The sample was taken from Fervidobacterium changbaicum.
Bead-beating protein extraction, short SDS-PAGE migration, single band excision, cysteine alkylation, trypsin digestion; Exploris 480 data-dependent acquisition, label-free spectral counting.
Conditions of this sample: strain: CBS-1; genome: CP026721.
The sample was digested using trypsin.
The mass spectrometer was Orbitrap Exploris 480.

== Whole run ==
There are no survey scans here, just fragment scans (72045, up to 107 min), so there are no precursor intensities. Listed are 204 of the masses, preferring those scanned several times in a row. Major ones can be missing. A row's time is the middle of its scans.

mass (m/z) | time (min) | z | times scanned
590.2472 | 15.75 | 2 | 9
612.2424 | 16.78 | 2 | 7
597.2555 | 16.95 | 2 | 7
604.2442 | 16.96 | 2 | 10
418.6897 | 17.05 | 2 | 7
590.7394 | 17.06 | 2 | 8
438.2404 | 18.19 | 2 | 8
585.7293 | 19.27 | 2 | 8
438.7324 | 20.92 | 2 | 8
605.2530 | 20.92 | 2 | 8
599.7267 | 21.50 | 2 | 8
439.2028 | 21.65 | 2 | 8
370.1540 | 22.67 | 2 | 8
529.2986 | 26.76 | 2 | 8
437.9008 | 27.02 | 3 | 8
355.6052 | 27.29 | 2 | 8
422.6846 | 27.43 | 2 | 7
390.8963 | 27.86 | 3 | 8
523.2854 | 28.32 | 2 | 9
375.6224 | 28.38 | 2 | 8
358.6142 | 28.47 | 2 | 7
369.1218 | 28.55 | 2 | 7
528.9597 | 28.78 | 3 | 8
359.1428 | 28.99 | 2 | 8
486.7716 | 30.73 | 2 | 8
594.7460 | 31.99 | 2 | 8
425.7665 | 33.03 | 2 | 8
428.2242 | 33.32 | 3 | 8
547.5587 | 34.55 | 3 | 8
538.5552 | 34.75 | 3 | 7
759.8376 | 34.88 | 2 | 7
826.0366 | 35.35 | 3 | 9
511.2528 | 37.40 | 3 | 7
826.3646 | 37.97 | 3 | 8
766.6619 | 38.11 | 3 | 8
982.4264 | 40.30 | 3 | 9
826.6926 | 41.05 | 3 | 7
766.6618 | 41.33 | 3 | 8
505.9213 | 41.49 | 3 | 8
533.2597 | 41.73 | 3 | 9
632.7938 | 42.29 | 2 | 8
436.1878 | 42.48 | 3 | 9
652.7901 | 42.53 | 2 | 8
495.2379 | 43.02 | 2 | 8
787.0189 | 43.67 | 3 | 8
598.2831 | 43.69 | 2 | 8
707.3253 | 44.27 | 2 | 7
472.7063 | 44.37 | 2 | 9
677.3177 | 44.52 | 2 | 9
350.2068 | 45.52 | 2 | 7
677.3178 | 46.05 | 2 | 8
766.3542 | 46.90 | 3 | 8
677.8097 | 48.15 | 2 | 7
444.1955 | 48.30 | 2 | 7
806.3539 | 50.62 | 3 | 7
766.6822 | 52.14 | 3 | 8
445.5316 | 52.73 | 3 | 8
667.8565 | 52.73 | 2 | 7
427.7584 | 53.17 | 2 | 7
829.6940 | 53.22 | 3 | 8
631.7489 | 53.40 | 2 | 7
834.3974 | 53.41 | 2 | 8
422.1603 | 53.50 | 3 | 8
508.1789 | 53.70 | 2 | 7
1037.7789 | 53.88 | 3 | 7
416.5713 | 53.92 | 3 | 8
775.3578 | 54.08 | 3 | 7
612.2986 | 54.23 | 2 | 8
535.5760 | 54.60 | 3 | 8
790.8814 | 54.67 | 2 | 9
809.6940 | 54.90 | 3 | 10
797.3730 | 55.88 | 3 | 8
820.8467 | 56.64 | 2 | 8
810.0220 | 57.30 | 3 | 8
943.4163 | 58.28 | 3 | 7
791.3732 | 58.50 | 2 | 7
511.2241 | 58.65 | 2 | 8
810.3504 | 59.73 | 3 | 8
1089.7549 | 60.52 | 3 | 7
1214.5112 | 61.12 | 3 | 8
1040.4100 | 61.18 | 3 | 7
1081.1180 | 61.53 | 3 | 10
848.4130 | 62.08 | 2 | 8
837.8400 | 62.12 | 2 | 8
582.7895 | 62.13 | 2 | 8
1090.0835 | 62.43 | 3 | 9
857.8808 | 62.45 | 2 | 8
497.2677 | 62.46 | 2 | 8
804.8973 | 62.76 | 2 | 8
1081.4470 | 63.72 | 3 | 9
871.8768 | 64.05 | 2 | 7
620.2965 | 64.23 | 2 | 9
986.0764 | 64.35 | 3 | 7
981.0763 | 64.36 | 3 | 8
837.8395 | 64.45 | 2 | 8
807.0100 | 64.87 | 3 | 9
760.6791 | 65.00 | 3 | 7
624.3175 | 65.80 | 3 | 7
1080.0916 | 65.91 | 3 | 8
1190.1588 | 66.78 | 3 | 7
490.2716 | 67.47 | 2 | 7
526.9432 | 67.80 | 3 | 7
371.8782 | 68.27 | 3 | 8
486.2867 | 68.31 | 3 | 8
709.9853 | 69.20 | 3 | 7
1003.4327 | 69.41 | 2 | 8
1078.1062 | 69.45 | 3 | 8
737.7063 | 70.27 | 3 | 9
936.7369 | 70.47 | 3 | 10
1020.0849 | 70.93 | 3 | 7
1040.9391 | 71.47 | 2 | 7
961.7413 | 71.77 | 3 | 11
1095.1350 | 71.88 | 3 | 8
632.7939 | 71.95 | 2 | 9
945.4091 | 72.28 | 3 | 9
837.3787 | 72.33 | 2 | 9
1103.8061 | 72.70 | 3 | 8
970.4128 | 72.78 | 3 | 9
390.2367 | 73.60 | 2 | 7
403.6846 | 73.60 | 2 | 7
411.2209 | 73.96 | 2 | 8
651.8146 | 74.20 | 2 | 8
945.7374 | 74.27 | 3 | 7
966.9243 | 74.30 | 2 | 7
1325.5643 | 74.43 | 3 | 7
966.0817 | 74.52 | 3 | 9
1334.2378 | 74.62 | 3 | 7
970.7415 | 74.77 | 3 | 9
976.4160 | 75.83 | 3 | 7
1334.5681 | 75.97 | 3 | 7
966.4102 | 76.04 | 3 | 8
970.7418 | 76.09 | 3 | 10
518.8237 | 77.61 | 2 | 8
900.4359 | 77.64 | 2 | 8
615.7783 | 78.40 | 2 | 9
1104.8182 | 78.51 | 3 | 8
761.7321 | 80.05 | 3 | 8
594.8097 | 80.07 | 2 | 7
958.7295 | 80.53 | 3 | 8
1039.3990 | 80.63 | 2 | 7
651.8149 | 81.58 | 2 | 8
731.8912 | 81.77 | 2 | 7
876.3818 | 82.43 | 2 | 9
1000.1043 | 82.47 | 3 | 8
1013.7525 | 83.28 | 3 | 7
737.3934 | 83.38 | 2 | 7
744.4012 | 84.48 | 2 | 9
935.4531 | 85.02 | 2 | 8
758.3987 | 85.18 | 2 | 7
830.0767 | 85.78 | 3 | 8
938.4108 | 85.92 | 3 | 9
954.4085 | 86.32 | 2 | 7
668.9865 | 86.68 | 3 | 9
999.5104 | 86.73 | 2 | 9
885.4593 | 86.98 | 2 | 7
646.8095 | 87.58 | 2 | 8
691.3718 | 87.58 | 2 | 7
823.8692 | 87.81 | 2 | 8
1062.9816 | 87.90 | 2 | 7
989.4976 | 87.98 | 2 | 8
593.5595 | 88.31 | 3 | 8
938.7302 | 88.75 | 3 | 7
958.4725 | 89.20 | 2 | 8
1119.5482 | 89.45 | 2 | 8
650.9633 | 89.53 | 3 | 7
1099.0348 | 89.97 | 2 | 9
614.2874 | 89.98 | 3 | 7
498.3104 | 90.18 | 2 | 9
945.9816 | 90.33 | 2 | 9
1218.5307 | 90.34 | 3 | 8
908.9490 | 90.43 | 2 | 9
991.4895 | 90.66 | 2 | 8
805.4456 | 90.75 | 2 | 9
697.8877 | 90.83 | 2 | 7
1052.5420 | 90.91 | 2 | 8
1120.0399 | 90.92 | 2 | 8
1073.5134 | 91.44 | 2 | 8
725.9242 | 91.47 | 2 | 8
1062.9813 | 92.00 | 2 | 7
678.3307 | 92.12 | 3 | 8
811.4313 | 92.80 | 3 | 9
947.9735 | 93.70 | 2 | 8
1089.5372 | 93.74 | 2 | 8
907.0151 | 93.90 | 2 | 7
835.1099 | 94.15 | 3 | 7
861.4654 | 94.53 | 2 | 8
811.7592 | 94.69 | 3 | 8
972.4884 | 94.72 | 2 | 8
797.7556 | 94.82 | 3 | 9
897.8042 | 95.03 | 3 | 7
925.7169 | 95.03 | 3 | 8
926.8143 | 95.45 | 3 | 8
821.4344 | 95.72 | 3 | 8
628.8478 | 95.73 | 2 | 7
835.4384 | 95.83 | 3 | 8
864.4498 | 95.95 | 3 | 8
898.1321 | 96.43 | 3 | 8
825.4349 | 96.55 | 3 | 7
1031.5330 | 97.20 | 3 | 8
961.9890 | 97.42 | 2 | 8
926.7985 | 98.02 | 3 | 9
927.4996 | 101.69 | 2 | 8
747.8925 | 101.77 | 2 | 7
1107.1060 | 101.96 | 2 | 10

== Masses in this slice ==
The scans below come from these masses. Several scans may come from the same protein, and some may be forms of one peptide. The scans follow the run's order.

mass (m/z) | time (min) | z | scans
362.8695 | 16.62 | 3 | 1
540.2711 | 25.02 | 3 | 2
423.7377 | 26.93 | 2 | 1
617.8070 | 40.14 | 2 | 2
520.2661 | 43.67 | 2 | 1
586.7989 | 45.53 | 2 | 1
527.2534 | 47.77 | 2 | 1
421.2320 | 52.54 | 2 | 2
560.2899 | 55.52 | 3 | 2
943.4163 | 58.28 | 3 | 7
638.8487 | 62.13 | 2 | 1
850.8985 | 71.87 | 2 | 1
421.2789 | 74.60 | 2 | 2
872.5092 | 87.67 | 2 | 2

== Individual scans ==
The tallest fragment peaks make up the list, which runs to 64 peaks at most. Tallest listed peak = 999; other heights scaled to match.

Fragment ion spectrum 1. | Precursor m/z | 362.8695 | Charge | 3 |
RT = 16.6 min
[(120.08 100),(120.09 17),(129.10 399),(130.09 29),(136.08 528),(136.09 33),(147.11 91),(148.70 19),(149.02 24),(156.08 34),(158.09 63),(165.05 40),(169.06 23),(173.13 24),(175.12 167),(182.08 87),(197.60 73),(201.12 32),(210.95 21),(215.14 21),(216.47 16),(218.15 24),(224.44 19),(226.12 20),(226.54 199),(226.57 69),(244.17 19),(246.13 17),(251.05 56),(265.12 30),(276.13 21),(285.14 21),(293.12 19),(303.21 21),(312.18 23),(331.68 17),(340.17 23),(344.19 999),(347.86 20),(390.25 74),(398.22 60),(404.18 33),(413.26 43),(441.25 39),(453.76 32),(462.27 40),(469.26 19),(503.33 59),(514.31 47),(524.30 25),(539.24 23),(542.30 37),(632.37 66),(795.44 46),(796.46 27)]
Putative peptide: YKYELSKR (0.99)
From: Translation initiation factor IF-3 (infC, A0ABX5QTY0)
Ion assignments: Y immonium = 136.08, y1-NH3 = 158.09, y1 = 175.12, y2 = 303.21, b5-H2O²⁺ = 340.17, y3 = 390.25, y6²⁺ = 398.22, y7-NH3²⁺ = 453.76, y7²⁺ = 462.27, y4 = 503.33, y5 = 632.37, y6 = 795.44

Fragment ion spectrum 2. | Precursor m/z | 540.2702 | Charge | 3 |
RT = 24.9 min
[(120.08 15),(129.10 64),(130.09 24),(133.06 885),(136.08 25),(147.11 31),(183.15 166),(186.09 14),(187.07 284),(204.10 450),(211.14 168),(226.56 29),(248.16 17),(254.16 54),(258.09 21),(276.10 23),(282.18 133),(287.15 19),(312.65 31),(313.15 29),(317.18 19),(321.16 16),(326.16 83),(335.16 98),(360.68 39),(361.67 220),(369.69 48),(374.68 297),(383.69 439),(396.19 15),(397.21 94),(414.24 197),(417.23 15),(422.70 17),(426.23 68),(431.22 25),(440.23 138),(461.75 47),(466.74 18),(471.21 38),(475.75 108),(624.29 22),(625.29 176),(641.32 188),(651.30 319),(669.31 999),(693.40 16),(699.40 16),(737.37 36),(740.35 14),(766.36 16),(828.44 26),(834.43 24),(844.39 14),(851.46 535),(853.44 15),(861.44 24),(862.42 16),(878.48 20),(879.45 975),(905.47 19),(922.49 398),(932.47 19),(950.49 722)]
Putative peptide: FRPAINEHDYQTK (0.90)
From: Translation initiation factor IF-3 (infC, A0ABX5QTY0)
Ion assignments: F immonium = 120.08, y1-H2O = 129.10, y1-NH3 = 130.09, Y immonium = 136.08, y1 = 147.11, y2 = 248.16, b2-NH3 = 287.15, y6²⁺ = 396.19, b6 = 699.40, b7 = 828.44

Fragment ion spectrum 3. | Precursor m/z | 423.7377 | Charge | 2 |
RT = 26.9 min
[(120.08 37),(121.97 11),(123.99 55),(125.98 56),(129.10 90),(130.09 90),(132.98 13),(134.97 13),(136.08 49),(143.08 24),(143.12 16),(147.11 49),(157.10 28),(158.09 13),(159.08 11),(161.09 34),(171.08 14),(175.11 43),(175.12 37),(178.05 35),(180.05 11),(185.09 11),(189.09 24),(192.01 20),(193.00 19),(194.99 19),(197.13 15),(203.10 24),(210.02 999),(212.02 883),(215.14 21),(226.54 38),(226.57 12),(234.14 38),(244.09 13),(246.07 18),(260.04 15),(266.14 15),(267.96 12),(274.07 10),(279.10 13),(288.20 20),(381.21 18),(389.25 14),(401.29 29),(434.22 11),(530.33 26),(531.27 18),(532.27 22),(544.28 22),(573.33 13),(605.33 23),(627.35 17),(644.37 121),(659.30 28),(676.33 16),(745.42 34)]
Putative peptide: TTNELLR (0.90)
From: PDZ domain-containing protein (CBS1_03255, A0ABX5QR61)
Ion assignments: y1-NH3 = 158.09, a2 = 175.11, y1 = 175.12, b2-H2O = 185.09, b2 = 203.10, y2 = 288.20, y3 = 401.29, y4 = 530.33, y5-NH3 = 627.35, y5 = 644.37, y6 = 745.42

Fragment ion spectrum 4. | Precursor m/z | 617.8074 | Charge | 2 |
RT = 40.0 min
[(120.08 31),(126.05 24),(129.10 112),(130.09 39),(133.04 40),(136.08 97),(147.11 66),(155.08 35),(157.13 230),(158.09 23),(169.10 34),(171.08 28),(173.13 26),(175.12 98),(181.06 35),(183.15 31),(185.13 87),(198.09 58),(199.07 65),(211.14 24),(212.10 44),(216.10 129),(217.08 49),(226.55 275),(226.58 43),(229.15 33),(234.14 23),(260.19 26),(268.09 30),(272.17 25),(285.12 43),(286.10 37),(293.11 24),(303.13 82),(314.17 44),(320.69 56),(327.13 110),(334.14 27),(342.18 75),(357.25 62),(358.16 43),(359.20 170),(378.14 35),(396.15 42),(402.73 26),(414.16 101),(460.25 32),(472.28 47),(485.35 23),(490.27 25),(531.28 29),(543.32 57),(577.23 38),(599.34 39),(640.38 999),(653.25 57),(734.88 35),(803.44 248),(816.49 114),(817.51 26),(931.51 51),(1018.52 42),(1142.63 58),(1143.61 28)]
Putative peptide: ESSQYPALPSR (0.99)
From: PDZ domain-containing protein (CBS1_03255, A0ABX5QR61)
Ion assignments: Y immonium = 136.08, int(AL-CO) = 157.13, y1-NH3 = 158.09, int(PA) = 169.10, y1 = 175.12, int(LP-CO) = 183.15, int(AL) = 185.13, int(SQ-H2O) = 198.09, b2-H2O = 199.07, int(LP) = 211.14, int(SQ) = 216.10, b2 = 217.08, y5²⁺ = 272.17, int(SSQ-H2O) = 285.12, b3-H2O = 286.10, int(SSQ) = 303.13, y6²⁺ = 320.69, y3-NH3 = 342.18, y3 = 359.20, b4-H2O = 414.16, y4 = 472.28, y5 = 543.32, b5-H2O = 577.23, y6 = 640.38, y7 = 803.44, y8 = 931.51, y9 = 1018.52

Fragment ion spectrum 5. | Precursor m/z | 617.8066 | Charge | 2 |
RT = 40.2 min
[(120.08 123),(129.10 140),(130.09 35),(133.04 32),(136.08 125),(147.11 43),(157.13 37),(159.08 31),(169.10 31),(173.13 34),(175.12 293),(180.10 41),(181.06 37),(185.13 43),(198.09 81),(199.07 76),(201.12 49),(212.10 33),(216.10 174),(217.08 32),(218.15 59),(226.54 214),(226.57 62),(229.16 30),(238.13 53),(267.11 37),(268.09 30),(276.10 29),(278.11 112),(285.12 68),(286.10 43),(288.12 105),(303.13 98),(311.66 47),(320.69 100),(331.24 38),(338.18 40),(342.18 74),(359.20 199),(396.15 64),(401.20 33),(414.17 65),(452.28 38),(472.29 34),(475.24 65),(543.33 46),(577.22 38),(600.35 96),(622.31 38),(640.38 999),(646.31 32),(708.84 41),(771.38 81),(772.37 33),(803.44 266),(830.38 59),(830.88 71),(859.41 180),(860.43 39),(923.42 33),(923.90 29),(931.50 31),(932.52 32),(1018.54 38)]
Same precursor as scan 4 and at about the same time. Shared peaks include scan 4's y3, y4, y5, y6, y6²⁺, y7, y8 and y9.
Putative peptide: ESSQYPALPSR (0.99)
From: PDZ domain-containing protein (CBS1_03255, A0ABX5QR61)
Ion assignments: Y immonium = 136.08, int(AL-CO) = 157.13, int(PA) = 169.10, y1 = 175.12, int(AL) = 185.13, int(SQ-H2O) = 198.09, b2-H2O = 199.07, int(SQ) = 216.10, b2 = 217.08, int(SSQ-H2O) = 285.12, b3-H2O = 286.10, int(SSQ) = 303.13, y6²⁺ = 320.69, y3-NH3 = 342.18, y3 = 359.20, b4-H2O = 414.17, y4 = 472.29, y5 = 543.33, b5-H2O = 577.22, y6 = 640.38, y7 = 803.44, y8 = 931.50, y9 = 1018.54

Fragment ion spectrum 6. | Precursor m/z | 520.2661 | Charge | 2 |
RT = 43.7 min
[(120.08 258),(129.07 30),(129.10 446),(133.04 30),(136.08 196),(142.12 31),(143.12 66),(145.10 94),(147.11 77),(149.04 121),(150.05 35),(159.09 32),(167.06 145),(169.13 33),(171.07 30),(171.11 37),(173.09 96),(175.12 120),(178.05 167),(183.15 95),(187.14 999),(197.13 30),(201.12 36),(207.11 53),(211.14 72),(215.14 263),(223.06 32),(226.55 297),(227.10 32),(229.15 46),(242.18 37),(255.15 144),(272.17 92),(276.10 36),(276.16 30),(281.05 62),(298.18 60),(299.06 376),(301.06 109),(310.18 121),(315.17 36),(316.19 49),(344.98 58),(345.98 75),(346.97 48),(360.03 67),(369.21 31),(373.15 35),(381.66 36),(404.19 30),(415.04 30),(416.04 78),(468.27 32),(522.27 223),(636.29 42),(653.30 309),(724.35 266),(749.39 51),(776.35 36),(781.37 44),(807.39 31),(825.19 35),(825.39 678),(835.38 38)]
Putative peptide: TLTAMSYPR (0.99)
From: PDZ domain-containing protein (CBS1_03255, A0ABX5QR61)
Ion assignments: Y immonium = 136.08, int(TA-CO) = 145.10, int(TA) = 173.09, y1 = 175.12, a2 = 187.14, b2-H2O = 197.13, b2 = 215.14, y2-NH3 = 255.15, y2 = 272.17, b3-H2O = 298.18, b3 = 316.19, b4-H2O = 369.21, y7-H2O²⁺ = 404.19, y4 = 522.27, y5 = 653.30, y6 = 724.35, y7-H2O = 807.39, y7 = 825.39

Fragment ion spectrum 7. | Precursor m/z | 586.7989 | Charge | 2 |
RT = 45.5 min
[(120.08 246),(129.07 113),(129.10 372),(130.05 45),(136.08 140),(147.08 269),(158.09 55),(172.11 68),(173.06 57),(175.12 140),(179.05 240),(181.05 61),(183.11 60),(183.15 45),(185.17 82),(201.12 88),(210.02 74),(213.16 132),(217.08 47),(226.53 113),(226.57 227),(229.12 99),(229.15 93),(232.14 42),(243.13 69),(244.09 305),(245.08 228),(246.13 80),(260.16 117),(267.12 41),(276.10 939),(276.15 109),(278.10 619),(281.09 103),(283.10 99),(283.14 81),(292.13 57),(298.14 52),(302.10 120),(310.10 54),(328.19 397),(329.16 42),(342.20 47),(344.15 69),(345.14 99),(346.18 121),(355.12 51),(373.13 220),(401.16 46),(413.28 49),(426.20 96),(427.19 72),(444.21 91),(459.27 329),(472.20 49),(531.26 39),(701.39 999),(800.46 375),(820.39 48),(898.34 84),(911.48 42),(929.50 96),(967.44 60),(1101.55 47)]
Putative peptide: AGDEVLEINGR (0.99)
From: PDZ domain-containing protein (CBS1_03255, A0ABX5QR61)
Ion assignments: b2 = 129.07, y1-NH3 = 158.09, y1 = 175.12, y2 = 232.14, b3 = 244.09, int(GDE) = 302.10, y3-NH3 = 329.16, y6-H2O²⁺ = 342.20, int(DEV) = 344.15, a4 = 345.14, y3 = 346.18, b4-H2O = 355.12, b4 = 373.13, int(GDEV) = 401.16, a5 = 444.21, y4 = 459.27, b5 = 472.20, y6 = 701.39, y7 = 800.46, y8-H2O = 911.48, y8 = 929.50, y10 = 1101.55

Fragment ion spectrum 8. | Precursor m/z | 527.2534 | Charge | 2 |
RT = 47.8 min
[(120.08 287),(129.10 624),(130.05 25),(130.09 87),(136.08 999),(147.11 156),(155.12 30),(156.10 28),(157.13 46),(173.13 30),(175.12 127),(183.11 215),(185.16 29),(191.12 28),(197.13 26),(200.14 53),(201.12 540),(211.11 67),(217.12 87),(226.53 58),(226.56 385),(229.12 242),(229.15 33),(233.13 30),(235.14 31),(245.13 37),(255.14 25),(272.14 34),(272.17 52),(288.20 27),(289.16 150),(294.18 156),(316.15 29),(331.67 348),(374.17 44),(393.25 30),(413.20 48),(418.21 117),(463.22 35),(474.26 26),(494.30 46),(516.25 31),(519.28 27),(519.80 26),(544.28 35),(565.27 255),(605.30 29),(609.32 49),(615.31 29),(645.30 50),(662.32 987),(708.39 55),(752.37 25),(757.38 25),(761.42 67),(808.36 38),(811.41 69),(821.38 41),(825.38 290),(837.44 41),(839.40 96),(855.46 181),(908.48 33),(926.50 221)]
Putative peptide: EVYPFENR (0.99)
From: PDZ domain-containing protein (CBS1_03255, A0ABX5QR61)
Ion assignments: F immonium = 120.08, Y immonium = 136.08, y1 = 175.12, a2 = 201.12, b2-H2O = 211.11, b2 = 229.12, int(PF) = 245.13, y2-NH3 = 272.14, y2 = 289.16, y5²⁺ = 331.67, b3-H2O = 374.17, y6²⁺ = 413.20, y3 = 418.21, y4 = 565.27, y5-NH3 = 645.30, y5 = 662.32, y6-NH3 = 808.36, y6 = 825.38
Probable co-eluting peptide: KAFVDTVFK, charge 2, m/z 527.80; its peaks: y1 = 147.11, b2 = 200.14, y2 = 294.18, y4 = 494.30, y5 = 609.32, y6 = 708.39, b7 = 761.42, y7 = 855.46, b8 = 908.48, y8 = 926.50

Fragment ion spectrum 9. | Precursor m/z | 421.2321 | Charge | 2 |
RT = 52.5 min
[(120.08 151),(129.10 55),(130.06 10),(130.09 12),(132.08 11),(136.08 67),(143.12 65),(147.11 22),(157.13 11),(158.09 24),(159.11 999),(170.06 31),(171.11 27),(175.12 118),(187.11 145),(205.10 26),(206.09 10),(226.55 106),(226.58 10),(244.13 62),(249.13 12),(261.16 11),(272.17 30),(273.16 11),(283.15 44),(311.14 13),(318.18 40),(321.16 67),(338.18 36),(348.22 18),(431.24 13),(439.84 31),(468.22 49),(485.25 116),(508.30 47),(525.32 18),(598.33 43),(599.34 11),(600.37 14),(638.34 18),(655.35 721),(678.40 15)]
Putative peptide: SVGIFYR (0.99)
From: PDZ domain-containing protein (CBS1_03255, A0ABX5QR61)
Ion assignments: F immonium = 120.08, Y immonium = 136.08, int(GI-CO) = 143.12, y1-NH3 = 158.09, a2 = 159.11, int(GI) = 171.11, y1 = 175.12, b2 = 187.11, b3 = 244.13, int(FY-CO) = 283.15, int(FY) = 311.14, int(GIF) = 318.18, y2-NH3 = 321.16, y2 = 338.18, y3-NH3 = 468.22, y3 = 485.25, y4 = 598.33, y5 = 655.35

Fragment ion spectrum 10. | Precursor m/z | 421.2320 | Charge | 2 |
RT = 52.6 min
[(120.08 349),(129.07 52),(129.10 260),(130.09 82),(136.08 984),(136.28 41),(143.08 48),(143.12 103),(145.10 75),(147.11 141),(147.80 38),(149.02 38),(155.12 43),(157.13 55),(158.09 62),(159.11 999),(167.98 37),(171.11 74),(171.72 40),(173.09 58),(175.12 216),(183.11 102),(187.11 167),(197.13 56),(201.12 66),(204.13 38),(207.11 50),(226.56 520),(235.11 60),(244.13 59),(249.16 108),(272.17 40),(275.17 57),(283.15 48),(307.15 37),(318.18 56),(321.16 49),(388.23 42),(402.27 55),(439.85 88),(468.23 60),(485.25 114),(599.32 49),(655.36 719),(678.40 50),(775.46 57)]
Putative peptide: SVGIFYR (0.50) or anything else (0.50)
From: PDZ domain-containing protein (CBS1_03255, A0ABX5QR61), if the peptide is right
Ion assignments: F immonium = 120.08, Y immonium = 136.08, int(GI-CO) = 143.12, y1-NH3 = 158.09, a2 = 159.11, int(GI) = 171.11, y1 = 175.12, b2 = 187.11, b3 = 244.13, int(GIF) = 318.18, y2-NH3 = 321.16, y3-NH3 = 468.23, y3 = 485.25, y5 = 655.36

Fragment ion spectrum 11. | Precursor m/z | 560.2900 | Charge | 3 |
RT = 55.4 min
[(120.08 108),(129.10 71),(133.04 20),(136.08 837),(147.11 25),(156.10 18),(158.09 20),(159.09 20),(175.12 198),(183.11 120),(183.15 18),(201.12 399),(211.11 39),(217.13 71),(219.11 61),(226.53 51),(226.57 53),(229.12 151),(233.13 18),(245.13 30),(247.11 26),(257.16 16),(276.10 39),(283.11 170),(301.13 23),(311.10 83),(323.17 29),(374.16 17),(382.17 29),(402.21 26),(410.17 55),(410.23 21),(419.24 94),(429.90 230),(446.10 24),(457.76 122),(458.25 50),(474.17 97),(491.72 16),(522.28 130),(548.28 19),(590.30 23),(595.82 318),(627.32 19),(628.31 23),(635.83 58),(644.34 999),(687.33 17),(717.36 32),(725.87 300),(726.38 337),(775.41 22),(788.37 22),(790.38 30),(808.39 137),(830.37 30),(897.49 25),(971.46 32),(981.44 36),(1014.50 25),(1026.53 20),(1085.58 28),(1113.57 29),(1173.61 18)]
Compared with scan 8, this peptide measures about 625.36 Da heavier. Recurring here: scan 8's b2 and y1. Shifted by that mass, divided by the ion's charge: that scan's y5²⁺ to 644.34 (y11²⁺ here), y6²⁺ to 725.87 (y12²⁺ here).
Putative peptide: EVYPFENRGEIAVR (0.99)
From: PDZ domain-containing protein (CBS1_03255, A0ABX5QR61)
Ion assignments: F immonium = 120.08, Y immonium = 136.08, y1-NH3 = 158.09, y1 = 175.12, a2 = 201.12, b2-H2O = 211.11, int(PF-CO) = 217.13, b2 = 229.12, int(PF) = 245.13, y2-NH3 = 257.16, y11³⁺ = 429.90, y8²⁺ = 457.76, y9²⁺ = 522.28, y10²⁺ = 595.82, y11-NH3²⁺ = 635.83, y11²⁺ = 644.34, y12-NH3²⁺ = 717.36, y12²⁺ = 725.87, y12²⁺ M+1 = 726.38, y13²⁺ = 775.41, y8-NH3 = 897.49, y9-NH3 = 1026.53, y10-NH3 = 1173.61
Probable co-eluting peptide: M(ox)YYPEPFR, charge 2, m/z 559.75; its peaks: b2 = 311.10, y3 = 419.24, b3 = 474.17, y4 = 548.28, y6 = 808.39, y7 = 971.46

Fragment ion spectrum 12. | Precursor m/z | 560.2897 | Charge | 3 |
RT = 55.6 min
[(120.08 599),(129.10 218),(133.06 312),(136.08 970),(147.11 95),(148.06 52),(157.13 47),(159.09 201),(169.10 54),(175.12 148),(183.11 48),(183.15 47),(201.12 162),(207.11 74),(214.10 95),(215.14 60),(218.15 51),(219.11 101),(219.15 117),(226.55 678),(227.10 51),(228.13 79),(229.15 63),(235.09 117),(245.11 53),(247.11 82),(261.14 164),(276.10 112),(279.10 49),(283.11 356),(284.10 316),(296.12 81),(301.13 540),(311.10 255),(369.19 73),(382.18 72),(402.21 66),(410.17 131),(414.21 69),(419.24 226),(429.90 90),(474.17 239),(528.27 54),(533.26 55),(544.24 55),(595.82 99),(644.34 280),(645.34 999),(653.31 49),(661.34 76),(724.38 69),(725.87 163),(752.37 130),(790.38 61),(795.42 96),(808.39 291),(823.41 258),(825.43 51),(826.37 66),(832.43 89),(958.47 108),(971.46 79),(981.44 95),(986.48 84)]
The same precursor as scan 11 and at about the same time. Recurring here: that scan's y1, y10²⁺, y11²⁺, y11³⁺ and y12²⁺.
Putative peptide: EVYPFENRGEIAVR (0.65) or anything else (0.35)
From: PDZ domain-containing protein (CBS1_03255, A0ABX5QR61), if the peptide is right
Ion assignments: F immonium = 120.08, Y immonium = 136.08, y1 = 175.12, a2 = 201.12, y11³⁺ = 429.90, y10²⁺ = 595.82, y11²⁺ = 644.34, y12²⁺ = 725.87
Probable co-eluting peptide: M(ox)YYPEPFR, charge 2, m/z 559.75; its peaks: b2 = 311.10, y3 = 419.24, b3 = 474.17, y5 = 645.34, y6 = 808.39, y7 = 971.46

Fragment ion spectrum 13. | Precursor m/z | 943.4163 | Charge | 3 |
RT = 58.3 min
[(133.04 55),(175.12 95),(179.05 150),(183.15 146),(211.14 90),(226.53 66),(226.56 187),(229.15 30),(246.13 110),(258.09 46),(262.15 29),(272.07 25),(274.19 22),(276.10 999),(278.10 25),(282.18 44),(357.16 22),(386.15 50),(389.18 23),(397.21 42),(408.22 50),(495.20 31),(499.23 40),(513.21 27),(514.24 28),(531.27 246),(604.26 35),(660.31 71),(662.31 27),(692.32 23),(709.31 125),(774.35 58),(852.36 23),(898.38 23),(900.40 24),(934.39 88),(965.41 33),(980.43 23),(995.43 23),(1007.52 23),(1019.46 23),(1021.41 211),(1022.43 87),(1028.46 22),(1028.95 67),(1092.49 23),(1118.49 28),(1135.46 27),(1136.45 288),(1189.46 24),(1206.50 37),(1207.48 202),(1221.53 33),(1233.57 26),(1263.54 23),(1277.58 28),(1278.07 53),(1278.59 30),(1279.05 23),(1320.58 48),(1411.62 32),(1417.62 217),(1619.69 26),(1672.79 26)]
Putative peptide: no confident match

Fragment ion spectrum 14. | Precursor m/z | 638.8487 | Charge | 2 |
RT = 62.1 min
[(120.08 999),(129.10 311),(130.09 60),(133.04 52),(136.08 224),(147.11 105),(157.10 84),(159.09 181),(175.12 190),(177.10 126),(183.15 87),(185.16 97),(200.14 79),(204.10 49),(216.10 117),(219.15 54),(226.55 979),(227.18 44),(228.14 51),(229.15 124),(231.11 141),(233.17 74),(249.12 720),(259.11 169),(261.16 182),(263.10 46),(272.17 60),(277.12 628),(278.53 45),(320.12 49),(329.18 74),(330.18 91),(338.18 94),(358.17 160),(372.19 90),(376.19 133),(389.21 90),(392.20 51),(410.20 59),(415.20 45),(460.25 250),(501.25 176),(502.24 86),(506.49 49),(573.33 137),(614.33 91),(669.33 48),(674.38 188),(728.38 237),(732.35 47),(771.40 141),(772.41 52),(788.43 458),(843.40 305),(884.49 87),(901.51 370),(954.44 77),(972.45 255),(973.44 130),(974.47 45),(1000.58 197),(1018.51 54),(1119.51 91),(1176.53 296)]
Putative peptide: EFVINTLAQNK (0.99)
From: PDZ domain-containing protein (CBS1_03255, A0ABX5QR61)
Ion assignments: F immonium = 120.08, y1-H2O = 129.10, y1-NH3 = 130.09, y1 = 147.11, int(IN-CO) = 200.14, int(NT) = 216.10, int(IN) = 228.14, a2 = 249.12, b2-H2O = 259.11, y2 = 261.16, b2 = 277.12, y6-NH3²⁺ = 329.18, b3-H2O = 358.17, y3-NH3 = 372.19, b3 = 376.19, y3 = 389.21, y4 = 460.25, y5 = 573.33, y6 = 674.38, y7-NH3 = 771.40, y7 = 788.43, y8-NH3 = 884.49, y8 = 901.51, y9 = 1000.58
Probable co-eluting peptide: VGFEDNIYYR, charge 2, m/z 638.30; its peaks: b2 = 157.10, y1 = 175.12, y2 = 338.18, y3 = 501.25, y4 = 614.33, y5 = 728.38, y6 = 843.40, y7 = 972.45, y8 = 1119.51, y9 = 1176.53

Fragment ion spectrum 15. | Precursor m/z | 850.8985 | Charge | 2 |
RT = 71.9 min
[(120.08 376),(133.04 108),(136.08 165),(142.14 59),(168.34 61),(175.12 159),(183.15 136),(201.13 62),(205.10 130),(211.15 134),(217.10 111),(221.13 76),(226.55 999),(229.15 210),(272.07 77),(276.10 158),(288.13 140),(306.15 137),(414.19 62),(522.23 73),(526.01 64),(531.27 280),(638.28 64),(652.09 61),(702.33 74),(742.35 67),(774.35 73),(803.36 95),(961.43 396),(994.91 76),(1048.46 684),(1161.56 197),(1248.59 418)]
Putative peptide: FGTFSLSGTTYNSYR (0.99)
From: PDZ domain-containing protein (CBS1_03255, A0ABX5QR61)
Ion assignments: F immonium = 120.08, Y immonium = 136.08, y1 = 175.12, int(SL) = 201.13, b2 = 205.10, b3-H2O = 288.13, b3 = 306.15, b5-H2O = 522.23, y5 = 702.33, y6 = 803.36, y8 = 961.43, y9 = 1048.46, y10 = 1161.56, y11 = 1248.59

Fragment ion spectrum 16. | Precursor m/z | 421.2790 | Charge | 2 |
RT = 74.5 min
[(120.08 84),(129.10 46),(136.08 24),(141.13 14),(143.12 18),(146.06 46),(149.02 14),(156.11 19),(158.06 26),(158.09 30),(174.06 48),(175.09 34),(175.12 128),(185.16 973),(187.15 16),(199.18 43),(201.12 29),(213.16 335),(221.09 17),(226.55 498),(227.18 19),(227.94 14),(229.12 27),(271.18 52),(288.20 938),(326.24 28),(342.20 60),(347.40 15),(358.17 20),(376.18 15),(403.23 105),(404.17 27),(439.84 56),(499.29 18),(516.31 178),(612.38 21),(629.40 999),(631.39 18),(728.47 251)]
Putative peptide: IVLLDLR (0.95)
From: PDZ domain-containing protein (CBS1_03255, A0ABX5QR61)
Ion assignments: y1-NH3 = 158.09, y1 = 175.12, a2 = 185.16, int(LL-CO) = 199.18, int(LD-CO) = 201.12, b2 = 213.16, int(LL) = 227.18, int(LD) = 229.12, y2-NH3 = 271.18, y2 = 288.20, b3 = 326.24, int(LLD) = 342.20, y3 = 403.23, y4-NH3 = 499.29, y4 = 516.31, y5-NH3 = 612.38, y5 = 629.40, y6 = 728.47

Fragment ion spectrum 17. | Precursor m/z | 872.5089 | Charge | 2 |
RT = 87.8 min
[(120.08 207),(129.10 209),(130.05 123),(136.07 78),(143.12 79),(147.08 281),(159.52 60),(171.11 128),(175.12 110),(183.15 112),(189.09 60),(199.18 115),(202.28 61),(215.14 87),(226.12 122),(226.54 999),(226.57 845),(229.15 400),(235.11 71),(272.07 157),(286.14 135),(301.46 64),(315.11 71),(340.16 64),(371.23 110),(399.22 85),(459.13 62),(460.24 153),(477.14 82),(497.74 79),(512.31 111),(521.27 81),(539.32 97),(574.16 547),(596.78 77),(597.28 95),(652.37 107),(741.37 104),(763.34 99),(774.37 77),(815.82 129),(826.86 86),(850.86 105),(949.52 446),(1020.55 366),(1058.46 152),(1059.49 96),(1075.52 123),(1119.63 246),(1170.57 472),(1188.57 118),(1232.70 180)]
Putative peptide: GLDLILVAPNAQPPVAR (0.99)
From: Translation initiation factor IF-3 (infC, A0ABX5QTY0)
Ion assignments: a2 = 143.12, b2 = 171.11, y1 = 175.12, b3 = 286.14, a4 = 371.23, b4 = 399.22, b5 = 512.31, y5 = 539.32, y9 = 949.52, y10 = 1020.55, y11 = 1119.63, y12 = 1232.70

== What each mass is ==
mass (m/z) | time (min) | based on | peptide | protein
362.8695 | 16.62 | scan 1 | YKYELSKR | infC
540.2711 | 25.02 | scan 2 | FRPAINEHDYQTK | infC
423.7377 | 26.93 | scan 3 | TTNELLR | PDZ domain-containing protein (A0ABX5QR61)
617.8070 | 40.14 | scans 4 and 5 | ESSQYPALPSR | PDZ domain-containing protein (A0ABX5QR61)
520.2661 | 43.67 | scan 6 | TLTAMSYPR | PDZ domain-containing protein (A0ABX5QR61)
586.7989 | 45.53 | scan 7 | AGDEVLEINGR | PDZ domain-containing protein (A0ABX5QR61)
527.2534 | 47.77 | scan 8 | EVYPFENR | PDZ domain-containing protein (A0ABX5QR61)
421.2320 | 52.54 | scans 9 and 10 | SVGIFYR | PDZ domain-containing protein (A0ABX5QR61)
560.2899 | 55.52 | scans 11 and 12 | EVYPFENRGEIAVR | PDZ domain-containing protein (A0ABX5QR61)
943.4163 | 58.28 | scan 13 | not assigned | -
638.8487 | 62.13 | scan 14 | EFVINTLAQNK | PDZ domain-containing protein (A0ABX5QR61)
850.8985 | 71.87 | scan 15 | FGTFSLSGTTYNSYR | PDZ domain-containing protein (A0ABX5QR61)
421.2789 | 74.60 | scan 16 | IVLLDLR | PDZ domain-containing protein (A0ABX5QR61)
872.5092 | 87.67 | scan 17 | GLDLILVAPNAQPPVAR | infC

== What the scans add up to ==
- Scans 1, 2 and 17: 3 peptides of Translation initiation factor IF-3 (infC, A0ABX5QTY0). These scans cover residues 45-61, 68-75 and 93-105 of its 173 residues.
- Scans 3, 4, 5, 6, 7, 8, 9, 11, 14, 15 and 16: 10 peptides of PDZ domain-containing protein (CBS1_03255, A0ABX5QR61). These scans cover residues 54-67, 139-149, 191-197, 218-237, 253-278, 282-288 and 338-344 of its 472 residues. Scans 10 and 12 may belong here too.